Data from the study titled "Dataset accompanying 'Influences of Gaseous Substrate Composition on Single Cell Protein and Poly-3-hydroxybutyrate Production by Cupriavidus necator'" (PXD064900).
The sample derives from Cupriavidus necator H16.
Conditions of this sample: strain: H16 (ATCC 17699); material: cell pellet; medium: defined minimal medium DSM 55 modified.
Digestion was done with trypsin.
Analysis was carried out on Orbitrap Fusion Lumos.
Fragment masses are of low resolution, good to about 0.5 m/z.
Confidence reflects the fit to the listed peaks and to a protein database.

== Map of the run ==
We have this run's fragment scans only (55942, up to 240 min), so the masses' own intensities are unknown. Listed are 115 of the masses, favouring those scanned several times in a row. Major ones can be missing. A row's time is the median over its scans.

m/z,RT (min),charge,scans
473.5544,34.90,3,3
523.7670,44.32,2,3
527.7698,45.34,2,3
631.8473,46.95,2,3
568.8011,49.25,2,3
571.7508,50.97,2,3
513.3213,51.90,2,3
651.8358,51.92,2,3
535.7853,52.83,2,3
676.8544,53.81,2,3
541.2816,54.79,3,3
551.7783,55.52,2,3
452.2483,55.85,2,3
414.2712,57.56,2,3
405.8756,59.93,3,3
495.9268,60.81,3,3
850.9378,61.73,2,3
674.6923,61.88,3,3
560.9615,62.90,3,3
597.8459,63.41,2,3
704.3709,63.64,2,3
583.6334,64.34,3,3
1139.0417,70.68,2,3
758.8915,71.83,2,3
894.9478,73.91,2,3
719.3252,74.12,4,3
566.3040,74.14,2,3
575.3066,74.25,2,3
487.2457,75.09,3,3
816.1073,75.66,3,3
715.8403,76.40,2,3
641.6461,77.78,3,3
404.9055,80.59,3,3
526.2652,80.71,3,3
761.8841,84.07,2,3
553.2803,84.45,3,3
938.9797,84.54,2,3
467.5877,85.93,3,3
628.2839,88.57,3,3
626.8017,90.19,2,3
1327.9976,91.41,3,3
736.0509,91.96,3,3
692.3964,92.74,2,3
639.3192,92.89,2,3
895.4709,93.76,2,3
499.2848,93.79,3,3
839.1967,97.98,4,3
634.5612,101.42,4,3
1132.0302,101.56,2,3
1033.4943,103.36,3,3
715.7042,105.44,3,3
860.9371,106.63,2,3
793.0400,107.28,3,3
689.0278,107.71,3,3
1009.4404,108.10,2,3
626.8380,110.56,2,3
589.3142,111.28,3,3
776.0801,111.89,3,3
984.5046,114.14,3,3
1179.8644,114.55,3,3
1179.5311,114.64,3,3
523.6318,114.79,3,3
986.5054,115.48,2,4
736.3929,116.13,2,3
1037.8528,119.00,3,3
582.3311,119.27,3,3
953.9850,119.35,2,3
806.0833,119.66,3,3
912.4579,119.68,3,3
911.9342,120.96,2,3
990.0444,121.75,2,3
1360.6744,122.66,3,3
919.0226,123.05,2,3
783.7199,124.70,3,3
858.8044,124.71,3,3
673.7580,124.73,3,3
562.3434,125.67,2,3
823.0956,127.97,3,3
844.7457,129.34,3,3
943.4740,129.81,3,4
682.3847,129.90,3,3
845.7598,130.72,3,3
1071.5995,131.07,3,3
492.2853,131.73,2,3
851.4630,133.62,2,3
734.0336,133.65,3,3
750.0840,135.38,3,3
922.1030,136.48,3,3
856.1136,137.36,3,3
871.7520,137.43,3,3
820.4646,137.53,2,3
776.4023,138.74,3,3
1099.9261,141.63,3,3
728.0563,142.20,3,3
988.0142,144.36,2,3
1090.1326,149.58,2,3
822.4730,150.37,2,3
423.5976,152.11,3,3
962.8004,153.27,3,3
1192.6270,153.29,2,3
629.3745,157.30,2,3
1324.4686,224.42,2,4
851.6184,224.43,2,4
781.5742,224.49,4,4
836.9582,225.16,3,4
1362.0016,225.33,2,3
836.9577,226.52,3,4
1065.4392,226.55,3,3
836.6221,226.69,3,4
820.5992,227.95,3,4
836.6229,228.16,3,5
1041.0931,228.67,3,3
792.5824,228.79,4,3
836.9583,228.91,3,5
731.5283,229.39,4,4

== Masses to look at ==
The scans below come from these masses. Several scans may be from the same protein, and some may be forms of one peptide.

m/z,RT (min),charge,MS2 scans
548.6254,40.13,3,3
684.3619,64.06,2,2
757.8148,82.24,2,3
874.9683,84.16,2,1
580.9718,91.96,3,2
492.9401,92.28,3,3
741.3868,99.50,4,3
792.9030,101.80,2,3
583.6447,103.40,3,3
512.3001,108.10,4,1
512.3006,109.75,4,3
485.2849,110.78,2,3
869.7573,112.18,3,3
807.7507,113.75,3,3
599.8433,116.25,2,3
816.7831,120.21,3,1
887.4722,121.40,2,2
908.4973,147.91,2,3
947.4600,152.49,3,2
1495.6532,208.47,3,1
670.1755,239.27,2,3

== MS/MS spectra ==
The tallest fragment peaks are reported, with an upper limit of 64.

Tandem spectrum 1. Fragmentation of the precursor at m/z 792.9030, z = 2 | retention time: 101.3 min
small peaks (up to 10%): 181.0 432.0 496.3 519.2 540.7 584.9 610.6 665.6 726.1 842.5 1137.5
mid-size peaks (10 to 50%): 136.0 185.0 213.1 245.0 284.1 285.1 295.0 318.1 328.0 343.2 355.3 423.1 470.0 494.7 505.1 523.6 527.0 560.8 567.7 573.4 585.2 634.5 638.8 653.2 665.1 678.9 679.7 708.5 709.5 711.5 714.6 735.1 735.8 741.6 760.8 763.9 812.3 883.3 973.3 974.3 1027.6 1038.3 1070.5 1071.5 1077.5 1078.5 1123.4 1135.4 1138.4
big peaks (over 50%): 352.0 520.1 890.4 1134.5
Labelled peaks: y3 = 343.2, y10 = 890.4, y11(2+) = 519.2, y12 = 1134.5, y12(2+) = 567.7, b2 = 295.0, b3 = 352.0, b11-H2O = 1070.5, a4 = 423.1, a5 = 520.1, b11-H2O iso1 = 1071.5, y12 iso1 = 1135.4
Hits:
  FFGVPM(+15.99)PGAPAPGAPR	high, 90%

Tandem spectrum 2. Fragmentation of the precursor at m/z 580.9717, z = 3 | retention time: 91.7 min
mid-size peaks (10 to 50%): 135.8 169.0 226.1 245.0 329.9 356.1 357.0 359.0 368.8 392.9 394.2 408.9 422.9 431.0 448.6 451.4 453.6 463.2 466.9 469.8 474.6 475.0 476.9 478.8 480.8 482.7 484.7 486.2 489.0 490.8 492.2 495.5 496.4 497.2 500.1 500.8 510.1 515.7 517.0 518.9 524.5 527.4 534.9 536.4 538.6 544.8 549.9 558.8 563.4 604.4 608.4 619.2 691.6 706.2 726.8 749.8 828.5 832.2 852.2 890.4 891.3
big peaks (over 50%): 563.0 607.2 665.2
Labelled peaks: y7 = 665.2, y8(2+) = 368.8, y10 = 890.4, b3(2+) = 226.1, b5 = 607.2, b8(2+) = 475.0, b5 iso1 = 608.4, y10 iso1 = 891.3
Hits:
  RFFGVPM(+15.99)PGAPAPGAPR	high, 95%

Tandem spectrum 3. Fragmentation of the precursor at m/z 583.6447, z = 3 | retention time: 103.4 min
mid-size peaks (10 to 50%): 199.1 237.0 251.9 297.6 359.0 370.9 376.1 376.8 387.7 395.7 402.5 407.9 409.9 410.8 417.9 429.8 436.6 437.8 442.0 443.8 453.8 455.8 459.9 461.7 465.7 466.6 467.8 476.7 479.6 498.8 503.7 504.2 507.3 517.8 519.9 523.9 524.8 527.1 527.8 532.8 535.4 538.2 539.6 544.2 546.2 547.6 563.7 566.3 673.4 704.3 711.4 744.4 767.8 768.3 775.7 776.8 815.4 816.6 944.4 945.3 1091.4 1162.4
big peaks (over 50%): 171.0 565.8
Labelled peaks: y6 = 673.4, y7 = 744.4, y8 = 815.4, y9 = 944.4, y10(2+) = 546.2, y14(2+) = 711.4, y15(2+) = 775.7, y15(3+) = 517.8, b2 = 199.1, b9(2+) = 467.8, a2 = 171.0
Hits:
  VVESGDAFEAALASVKR	very high, 99%

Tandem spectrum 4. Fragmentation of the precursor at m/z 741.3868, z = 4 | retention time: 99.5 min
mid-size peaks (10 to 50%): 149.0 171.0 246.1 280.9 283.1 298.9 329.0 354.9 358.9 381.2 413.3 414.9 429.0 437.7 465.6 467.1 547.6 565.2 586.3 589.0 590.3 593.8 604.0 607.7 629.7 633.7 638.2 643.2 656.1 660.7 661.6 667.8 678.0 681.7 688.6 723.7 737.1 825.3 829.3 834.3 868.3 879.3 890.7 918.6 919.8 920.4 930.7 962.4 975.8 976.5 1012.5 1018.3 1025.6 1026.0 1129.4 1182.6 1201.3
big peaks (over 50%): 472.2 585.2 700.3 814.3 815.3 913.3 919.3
Labelled peaks: y2 = 246.1, y4 = 472.2, y5 = 585.2, y6 = 700.3, y7 = 814.3, y8 = 913.3, y9 = 1012.5, y11 = 1182.6, b10(2+) = 465.6, b12 = 1129.4, b12(2+) = 565.2, b18(2+) = 834.3, b20(2+) = 919.3, b21(2+) = 975.8, b22(2+) = 1025.6, parent-H2O(4+) = 737.1, y5 iso1 = 586.3, y7 iso1 = 815.3
Hits:
  SGATPKDDSAAQAGKPNALGLVVNDLPEAR	high, 90%

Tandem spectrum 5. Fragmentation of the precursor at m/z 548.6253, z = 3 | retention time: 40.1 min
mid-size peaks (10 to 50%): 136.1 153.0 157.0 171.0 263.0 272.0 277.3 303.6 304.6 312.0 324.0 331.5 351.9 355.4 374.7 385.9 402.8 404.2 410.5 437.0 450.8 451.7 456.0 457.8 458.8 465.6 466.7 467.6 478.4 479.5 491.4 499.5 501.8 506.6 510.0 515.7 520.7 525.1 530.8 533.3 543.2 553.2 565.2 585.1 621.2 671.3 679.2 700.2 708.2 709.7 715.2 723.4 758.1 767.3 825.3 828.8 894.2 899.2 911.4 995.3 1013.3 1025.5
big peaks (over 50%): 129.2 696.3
Labelled peaks: y2 = 312.0, y4 = 525.1, y6 = 696.3, y8 = 911.4, y9(2+) = 506.6, b4 = 533.3, y5-NH3 = 565.2, imm Y = 136.1
Hits:
  YKQLVTSQNGNVHR	high, 95%

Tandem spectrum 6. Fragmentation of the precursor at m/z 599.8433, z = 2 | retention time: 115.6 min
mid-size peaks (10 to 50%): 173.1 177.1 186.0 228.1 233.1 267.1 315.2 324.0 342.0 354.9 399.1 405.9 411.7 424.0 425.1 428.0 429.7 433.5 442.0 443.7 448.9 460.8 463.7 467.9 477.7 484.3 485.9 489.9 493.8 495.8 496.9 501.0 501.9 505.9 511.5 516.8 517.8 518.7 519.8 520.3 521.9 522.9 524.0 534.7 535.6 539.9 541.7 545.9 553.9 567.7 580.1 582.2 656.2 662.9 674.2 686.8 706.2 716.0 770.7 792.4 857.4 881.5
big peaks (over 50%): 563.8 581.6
Labelled peaks: none
Hits:
  LGQALAVLEER	low, 45%
  LGQAIAVLEER	low, 45%

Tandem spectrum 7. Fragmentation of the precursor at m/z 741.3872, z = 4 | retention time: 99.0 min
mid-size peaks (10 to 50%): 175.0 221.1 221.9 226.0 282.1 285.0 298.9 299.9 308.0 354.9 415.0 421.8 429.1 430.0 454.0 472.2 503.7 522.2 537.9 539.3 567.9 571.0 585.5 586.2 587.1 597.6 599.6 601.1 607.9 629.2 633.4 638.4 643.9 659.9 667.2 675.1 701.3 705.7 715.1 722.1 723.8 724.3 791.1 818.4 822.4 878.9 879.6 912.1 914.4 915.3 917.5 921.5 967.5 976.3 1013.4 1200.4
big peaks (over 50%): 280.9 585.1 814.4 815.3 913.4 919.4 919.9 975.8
Same precursor as scan 4. The peaks in common include scan 4's b21(2+), y4, y5, y7 and y8.
Labelled peaks: y1 = 175.0, y4 = 472.2, y5 = 585.1, y7 = 814.4, y8 = 913.4, y18(2+) = 917.5, b13 = 1200.4, b20(2+) = 919.9, b21(2+) = 975.8, b14(2+) or a7 = 629.2, y7 iso1 = 815.3, y8 iso1 = 914.4
Hits:
  SGATPKDDSAAQAGKPNALGLVVNDLPEAR	high, 90%

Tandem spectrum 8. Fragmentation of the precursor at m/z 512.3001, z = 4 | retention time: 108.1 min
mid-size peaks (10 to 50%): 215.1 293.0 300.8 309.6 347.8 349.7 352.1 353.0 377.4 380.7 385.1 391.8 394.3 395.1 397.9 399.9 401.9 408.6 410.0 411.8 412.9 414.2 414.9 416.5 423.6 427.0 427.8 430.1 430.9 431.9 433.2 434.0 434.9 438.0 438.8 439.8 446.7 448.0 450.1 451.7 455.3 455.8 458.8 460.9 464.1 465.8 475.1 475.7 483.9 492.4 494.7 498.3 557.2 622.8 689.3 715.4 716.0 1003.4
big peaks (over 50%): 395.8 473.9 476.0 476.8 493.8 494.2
Labelled peaks: y8 = 1003.4, y10(2+) = 622.8, y12(2+) = 715.4, b5(2+) = 309.6, b6 = 689.3, b7(2+) = 401.9, b8(2+) = 458.8
Hits:
  M(+15.99)KQITAIIKPFKLDEVR	high, 90%

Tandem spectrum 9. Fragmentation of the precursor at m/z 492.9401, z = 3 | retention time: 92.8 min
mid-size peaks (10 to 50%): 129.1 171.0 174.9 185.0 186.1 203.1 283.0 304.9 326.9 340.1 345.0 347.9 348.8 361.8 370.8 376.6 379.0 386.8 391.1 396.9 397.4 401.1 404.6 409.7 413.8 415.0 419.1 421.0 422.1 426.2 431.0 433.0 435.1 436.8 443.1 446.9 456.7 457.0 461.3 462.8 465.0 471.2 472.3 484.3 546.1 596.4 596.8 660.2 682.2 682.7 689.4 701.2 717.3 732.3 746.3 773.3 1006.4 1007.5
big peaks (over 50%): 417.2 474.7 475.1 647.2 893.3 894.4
Labelled peaks: y1 = 174.9, y3 = 417.2, y4 = 546.1, y5 = 647.2, y6 = 746.3, y7 = 893.3, y8 = 1006.4, y10(2+) = 596.4, y12(2+) = 682.7, b2 = 171.0, b5 = 471.2, y7 iso1 = 894.4, y8 iso1 = 1007.5
Hits:
  IGDGKIFVTEIER	very high, 99%

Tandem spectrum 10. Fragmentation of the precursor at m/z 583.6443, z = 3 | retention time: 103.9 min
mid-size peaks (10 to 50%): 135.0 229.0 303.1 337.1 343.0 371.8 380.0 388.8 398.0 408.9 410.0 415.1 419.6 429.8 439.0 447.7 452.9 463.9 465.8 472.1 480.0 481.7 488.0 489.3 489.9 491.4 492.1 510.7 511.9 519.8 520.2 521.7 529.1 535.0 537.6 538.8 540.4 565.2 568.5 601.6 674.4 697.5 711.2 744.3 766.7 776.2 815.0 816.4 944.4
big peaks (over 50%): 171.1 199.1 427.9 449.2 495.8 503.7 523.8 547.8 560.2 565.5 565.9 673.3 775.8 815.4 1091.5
The same precursor as scan 3. Recurring here: that scan's b2, y6, y7, y8, y9, y14(2+) and y15(2+).
Labelled peaks: y2 = 303.1, y4 = 489.3, y5 = 560.2, y6 = 673.3, y6(2+) = 337.1, y7 = 744.3, y8 = 815.4, y9 = 944.4, y10 = 1091.5, y14(2+) = 711.2, y15(2+) = 775.8, b2 = 199.1, b4 = 415.1, b5 = 472.1, b10(2+) = 503.7, b11(2+) = 538.8, y9-H2O(2+) = 463.9, a2 = 171.1, y8 iso1 = 816.4
Hits:
  VVESGDAFEAALASVKR	very high, 99%

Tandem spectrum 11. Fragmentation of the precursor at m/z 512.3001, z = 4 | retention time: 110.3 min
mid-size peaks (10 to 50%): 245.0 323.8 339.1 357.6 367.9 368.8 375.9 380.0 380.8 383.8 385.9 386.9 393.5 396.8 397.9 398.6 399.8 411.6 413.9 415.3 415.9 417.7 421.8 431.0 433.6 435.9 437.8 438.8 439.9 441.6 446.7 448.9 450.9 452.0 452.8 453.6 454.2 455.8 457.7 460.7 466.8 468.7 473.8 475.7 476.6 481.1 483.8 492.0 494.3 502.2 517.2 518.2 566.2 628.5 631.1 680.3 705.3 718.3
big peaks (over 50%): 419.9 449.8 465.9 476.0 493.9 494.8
Labelled peaks: y8(2+) = 502.2, y9(2+) = 566.2, b4 = 517.2, y11(3+) or y7(2+) = 453.6
Hits:
  M(+15.99)KQITAIIKPFKLDEVR	high, 95%

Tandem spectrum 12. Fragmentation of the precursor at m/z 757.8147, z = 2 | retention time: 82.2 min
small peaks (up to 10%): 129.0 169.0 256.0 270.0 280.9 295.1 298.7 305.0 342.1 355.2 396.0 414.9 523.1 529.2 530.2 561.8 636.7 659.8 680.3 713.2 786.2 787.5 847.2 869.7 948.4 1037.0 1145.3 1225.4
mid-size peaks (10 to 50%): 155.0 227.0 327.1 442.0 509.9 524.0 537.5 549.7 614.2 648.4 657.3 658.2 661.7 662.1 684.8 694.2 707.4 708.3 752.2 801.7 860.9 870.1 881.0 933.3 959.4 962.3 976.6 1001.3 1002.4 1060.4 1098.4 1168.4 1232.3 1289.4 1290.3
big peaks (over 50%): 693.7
Labelled peaks: y8 = 1060.4, y10 = 1232.3, y11 = 1289.4, y12(2+) = 693.7, b2 = 129.0, y2-NH3 = 305.0, y11 iso1 = 1290.3
Hits:
  GAPGGDDEM(+15.99)AEFFR	high, 90%

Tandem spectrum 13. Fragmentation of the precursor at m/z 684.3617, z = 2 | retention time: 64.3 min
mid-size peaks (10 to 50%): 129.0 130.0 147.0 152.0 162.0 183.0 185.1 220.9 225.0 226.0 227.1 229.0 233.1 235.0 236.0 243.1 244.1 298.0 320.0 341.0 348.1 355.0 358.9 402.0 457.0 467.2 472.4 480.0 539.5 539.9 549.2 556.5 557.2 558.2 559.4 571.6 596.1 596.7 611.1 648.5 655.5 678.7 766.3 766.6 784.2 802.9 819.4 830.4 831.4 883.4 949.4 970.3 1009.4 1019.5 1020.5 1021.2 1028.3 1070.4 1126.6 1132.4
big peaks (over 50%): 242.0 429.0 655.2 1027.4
Labelled peaks: y1 = 147.0, y6 = 558.2, y7 = 655.2, y8 = 784.2, y9 = 883.4, y10 = 970.3, y11 = 1027.4, y12 = 1126.6, b3 = 242.0, b4 = 341.0, y8-H2O = 766.3, y11-H2O = 1009.4, b6-H2O = 467.2, b2 or y1-H2O = 129.0, y11 iso1 = 1028.3
Hits:
  GALVGSVEPGGPAEK	very high, 99%

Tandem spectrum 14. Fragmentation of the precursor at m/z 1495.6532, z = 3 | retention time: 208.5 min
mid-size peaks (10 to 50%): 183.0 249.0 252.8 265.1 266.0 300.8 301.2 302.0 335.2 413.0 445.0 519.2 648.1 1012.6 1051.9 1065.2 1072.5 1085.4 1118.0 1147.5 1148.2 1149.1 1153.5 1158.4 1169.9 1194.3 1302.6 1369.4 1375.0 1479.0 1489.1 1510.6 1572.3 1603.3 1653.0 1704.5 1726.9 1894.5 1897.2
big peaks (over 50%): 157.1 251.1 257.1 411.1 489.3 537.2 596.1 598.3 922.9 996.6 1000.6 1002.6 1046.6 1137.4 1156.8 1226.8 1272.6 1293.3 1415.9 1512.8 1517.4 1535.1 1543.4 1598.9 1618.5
Labelled peaks: none
Hits: no confident match

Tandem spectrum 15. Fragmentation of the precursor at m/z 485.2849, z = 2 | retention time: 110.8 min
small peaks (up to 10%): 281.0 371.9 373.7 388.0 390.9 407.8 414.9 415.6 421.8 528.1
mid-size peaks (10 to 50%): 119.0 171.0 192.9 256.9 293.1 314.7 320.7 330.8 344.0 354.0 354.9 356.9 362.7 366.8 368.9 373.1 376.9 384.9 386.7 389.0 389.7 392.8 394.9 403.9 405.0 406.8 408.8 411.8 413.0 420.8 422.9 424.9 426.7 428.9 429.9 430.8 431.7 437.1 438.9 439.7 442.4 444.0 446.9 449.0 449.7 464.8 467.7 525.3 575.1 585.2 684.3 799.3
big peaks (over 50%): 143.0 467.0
Labelled peaks: y3 = 373.1, y5 = 585.2, y5(2+) = 293.1, y6 = 684.3, y7 = 799.3, b2 = 171.0, a2 = 143.0
Hits:
  GLDVPDLLK	high, 90%

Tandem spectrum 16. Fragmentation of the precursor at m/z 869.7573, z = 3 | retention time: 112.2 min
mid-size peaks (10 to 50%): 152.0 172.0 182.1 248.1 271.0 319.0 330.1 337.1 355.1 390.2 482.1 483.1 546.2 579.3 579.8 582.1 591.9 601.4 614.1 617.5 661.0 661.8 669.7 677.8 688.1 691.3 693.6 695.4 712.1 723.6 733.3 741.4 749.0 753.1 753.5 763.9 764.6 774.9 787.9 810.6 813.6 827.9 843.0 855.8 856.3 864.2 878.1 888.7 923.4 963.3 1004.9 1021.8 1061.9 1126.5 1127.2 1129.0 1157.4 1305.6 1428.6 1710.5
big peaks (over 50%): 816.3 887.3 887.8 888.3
Labelled peaks: y2 = 248.1, y3 = 319.0, y4 = 390.2, y7 = 753.1, y9 = 963.3, y9(2+) = 482.1, y11 = 1157.4, y11(2+) = 579.3, y16(2+) = 887.8, y16(3+) = 591.9, y17(2+) = 923.4, y18(2+) = 1004.9, y19(2+) = 1061.9, b3 = 271.0, b2-H2O = 182.1, b4-NH3 = 355.1, b6-H2O = 582.1, b8-H2O = 816.3, a2 = 172.0
Hits:
  QAATLDYAPPFQM(+15.99)GHPLSFEAATK	high, 90%

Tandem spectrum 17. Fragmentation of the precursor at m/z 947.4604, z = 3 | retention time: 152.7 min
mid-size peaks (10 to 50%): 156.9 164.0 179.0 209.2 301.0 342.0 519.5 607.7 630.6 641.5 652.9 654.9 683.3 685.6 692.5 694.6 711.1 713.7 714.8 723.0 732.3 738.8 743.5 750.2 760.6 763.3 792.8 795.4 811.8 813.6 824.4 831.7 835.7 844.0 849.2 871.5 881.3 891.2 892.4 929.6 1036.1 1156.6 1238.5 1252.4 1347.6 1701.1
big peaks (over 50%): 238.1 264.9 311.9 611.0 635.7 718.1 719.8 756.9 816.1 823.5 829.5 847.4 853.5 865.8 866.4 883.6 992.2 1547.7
Labelled peaks: none
Hits: unknown

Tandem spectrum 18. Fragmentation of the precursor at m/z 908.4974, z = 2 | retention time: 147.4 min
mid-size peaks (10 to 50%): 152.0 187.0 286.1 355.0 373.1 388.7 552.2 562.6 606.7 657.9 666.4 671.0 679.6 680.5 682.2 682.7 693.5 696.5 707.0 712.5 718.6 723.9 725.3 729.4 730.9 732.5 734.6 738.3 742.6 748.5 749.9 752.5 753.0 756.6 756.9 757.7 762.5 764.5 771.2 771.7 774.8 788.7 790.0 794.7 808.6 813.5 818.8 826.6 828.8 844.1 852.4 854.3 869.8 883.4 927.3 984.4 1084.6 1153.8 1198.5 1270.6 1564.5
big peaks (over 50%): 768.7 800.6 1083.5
Labelled peaks: y11 = 1083.5, y12 = 1198.5, b2 = 187.0, b3 = 286.1, b8-NH3 = 813.5, b9-H2O = 883.4, y11 iso1 = 1084.6
Hits:
  SVVFGQDPAIEALASAIK	low, 60%

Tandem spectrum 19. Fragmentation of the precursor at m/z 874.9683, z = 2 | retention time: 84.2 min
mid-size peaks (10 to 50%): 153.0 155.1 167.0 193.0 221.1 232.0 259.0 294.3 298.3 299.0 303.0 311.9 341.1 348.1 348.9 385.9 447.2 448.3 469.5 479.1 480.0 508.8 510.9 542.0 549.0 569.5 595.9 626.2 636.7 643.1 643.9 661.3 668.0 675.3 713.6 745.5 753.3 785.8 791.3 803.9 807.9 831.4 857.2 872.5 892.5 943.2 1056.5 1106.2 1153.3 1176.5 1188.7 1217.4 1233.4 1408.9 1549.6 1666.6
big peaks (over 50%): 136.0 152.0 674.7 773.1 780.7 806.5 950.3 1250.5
Labelled peaks: y8 = 872.5, y9 = 943.2, y10 = 1056.5, y11 = 1153.3, y12 = 1250.5, y12(2+) = 626.2, y13(2+) = 674.7, b8 = 806.5, b7-H2O = 675.3
Hits:
  TVSNPPPLANAQAIAER	high, 90%

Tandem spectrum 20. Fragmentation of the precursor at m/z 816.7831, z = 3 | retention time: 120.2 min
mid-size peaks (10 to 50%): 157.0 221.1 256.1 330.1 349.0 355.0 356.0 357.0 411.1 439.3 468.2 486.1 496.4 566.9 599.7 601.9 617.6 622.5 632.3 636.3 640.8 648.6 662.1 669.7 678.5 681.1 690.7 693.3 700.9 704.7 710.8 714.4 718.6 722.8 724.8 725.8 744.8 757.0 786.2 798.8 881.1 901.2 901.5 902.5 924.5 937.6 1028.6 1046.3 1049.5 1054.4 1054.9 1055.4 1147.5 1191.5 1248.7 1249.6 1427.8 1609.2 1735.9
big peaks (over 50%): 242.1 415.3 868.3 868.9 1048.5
Labelled peaks: y10 = 1028.6, y14 = 1427.8, y14(2+) = 714.4, y18 = 1735.9, y18(2+) = 868.9, y19(3+) = 622.5, y22(2+) = 1054.4, b3 = 242.1, b16(2+) = 710.8, y4 or y9(2+) = 486.1, b11 or b21(2+) = 924.5
Hits:
  GALVGSVEPGGPAEKAGIEAGDIILK	high, 90%

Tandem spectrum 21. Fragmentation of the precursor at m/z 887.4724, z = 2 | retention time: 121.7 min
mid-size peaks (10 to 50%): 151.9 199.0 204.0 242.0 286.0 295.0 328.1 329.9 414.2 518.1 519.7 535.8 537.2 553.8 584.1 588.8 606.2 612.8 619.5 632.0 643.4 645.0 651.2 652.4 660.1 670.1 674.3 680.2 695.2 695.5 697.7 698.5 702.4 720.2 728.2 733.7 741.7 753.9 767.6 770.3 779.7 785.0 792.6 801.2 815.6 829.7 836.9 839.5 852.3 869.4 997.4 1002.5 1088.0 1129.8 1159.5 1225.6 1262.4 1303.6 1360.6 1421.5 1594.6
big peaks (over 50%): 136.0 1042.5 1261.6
Labelled peaks: y2 = 204.0, y12 = 1261.6, y13 = 1360.6, b3 = 286.0, b4 = 414.2, b9 = 869.4, b10 = 997.4, b9-NH3 = 852.3, y12 iso1 = 1262.4
Hits:
  VGEQVVEGAQLLAFEGK	high, 90%

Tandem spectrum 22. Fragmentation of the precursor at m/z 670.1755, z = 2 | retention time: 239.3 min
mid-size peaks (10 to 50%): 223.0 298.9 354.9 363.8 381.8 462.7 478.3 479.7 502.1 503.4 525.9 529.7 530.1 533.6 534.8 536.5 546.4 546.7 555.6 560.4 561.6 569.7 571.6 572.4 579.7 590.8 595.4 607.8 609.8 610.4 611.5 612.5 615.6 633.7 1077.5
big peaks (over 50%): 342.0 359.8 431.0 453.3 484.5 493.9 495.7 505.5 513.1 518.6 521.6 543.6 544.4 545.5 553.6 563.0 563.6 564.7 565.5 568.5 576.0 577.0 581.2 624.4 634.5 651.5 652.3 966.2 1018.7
Labelled peaks: none
Hits: unknown

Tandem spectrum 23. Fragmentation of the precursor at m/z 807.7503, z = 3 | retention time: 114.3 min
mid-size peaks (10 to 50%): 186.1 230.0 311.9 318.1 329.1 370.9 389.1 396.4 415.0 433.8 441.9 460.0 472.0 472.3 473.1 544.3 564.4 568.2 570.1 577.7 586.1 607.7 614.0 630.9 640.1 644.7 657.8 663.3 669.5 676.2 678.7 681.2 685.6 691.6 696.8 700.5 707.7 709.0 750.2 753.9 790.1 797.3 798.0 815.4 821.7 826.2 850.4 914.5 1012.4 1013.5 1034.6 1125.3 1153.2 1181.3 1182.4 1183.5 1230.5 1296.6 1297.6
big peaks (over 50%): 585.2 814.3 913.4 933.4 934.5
Relative to scan 4, this peptide measures about 541.29 Da lighter. Recurring here: scan 4's y4, y5, y7, y8, y9 and y11.
Labelled peaks: y4 = 472.0, y5 = 585.2, y7 = 814.3, y8 = 913.4, y9 = 1012.4, y10 = 1125.3, y11 = 1182.4, b3 = 318.1, b4 = 389.1, b5 = 460.0, b14 = 1296.6, y5-NH3 = 568.2, b4-H2O = 370.9, b6-H2O = 570.1, b9-H2O = 826.2, y7 iso1 = 815.4, y8 iso1 = 914.5, y9 iso1 = 1013.5, y11 iso1 = 1183.5
Hits:
  DDSAAQAGKPNALGLVVNDLPEAR	very high, 99%

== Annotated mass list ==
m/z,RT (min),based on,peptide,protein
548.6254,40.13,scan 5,YKQLVTSQNGNVHR,rpsF
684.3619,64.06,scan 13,GALVGSVEPGGPAEK,Probable periplasmic serine endoprotease DegP-like (Q0K8M8)
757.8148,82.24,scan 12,GAPGGDDEM(+15.99)AEFFR,Probable periplasmic serine endoprotease DegP-like (Q0K8M8)
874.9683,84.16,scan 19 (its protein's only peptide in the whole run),TVSNPPPLANAQAIAER,Acetylornithine deacetylase/Succinyl-diaminopimelate desuccinylase or related deacylase (Q0JZM8) (rests on one peptide)
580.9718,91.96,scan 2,RFFGVPM(+15.99)PGAPAPGAPR,Probable periplasmic serine endoprotease DegP-like (Q0K8M8)
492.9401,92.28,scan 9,IGDGKIFVTEIER,glnK
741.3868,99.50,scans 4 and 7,SGATPKDDSAAQAGKPNALGLVVNDLPEAR,Probable periplasmic serine endoprotease DegP-like (Q0K8M8)
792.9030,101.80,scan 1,FFGVPM(+15.99)PGAPAPGAPR,Probable periplasmic serine endoprotease DegP-like (Q0K8M8)
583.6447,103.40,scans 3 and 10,VVESGDAFEAALASVKR,accC1
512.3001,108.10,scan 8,M(+15.99)KQITAIIKPFKLDEVR,glnK
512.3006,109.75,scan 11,M(+15.99)KQITAIIKPFKLDEVR,glnK
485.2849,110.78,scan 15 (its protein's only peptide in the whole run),GLDVPDLLK,ABC transporter ATP-binding protein (Q0KBT8) (rests on one peptide)
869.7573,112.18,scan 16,QAATLDYAPPFQM(+15.99)GHPLSFEAATK,aptA
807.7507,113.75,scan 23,DDSAAQAGKPNALGLVVNDLPEAR,Probable periplasmic serine endoprotease DegP-like (Q0K8M8)
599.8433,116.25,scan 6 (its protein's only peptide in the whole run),LGQALAVLEER (I or L uncertain),DNA-binding protein (Q0K1S3) (rests on one peptide)
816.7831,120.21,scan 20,GALVGSVEPGGPAEKAGIEAGDIILK,Probable periplasmic serine endoprotease DegP-like (Q0K8M8)
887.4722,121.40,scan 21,VGEQVVEGAQLLAFEGK,accC1
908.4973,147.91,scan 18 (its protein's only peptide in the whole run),SVVFGQDPAIEALASAIK (uncertain),"clpA, if the peptide is right (rests on one peptide)"
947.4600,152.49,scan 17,no label,-
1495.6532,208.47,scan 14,no label,-
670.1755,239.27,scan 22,no label,-

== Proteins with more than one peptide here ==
- Scans 1, 2, 4, 7, 12, 13, 20 and 23: 7 peptides of Probable periplasmic serine endoprotease DegP-like (H16_A2560, Q0K8M8). These scans cover residues 66-96, 305-330 and 385-414 of its 494 residues.
- Scans 3, 10 and 21: 2 peptides of Acetyl/propionyl/methylcrotonyl-CoA carboxylase subunit alpha (accC1, Q0KF85). These scans cover residues 170-186 and 656-672 of its 675 residues.
- Scans 8, 9 and 11: 2 peptides of Nitrogen regulatory protein PII (glnK, Q0KDM3). These scans cover residues 1-17 and 86-98 of its 112 residues.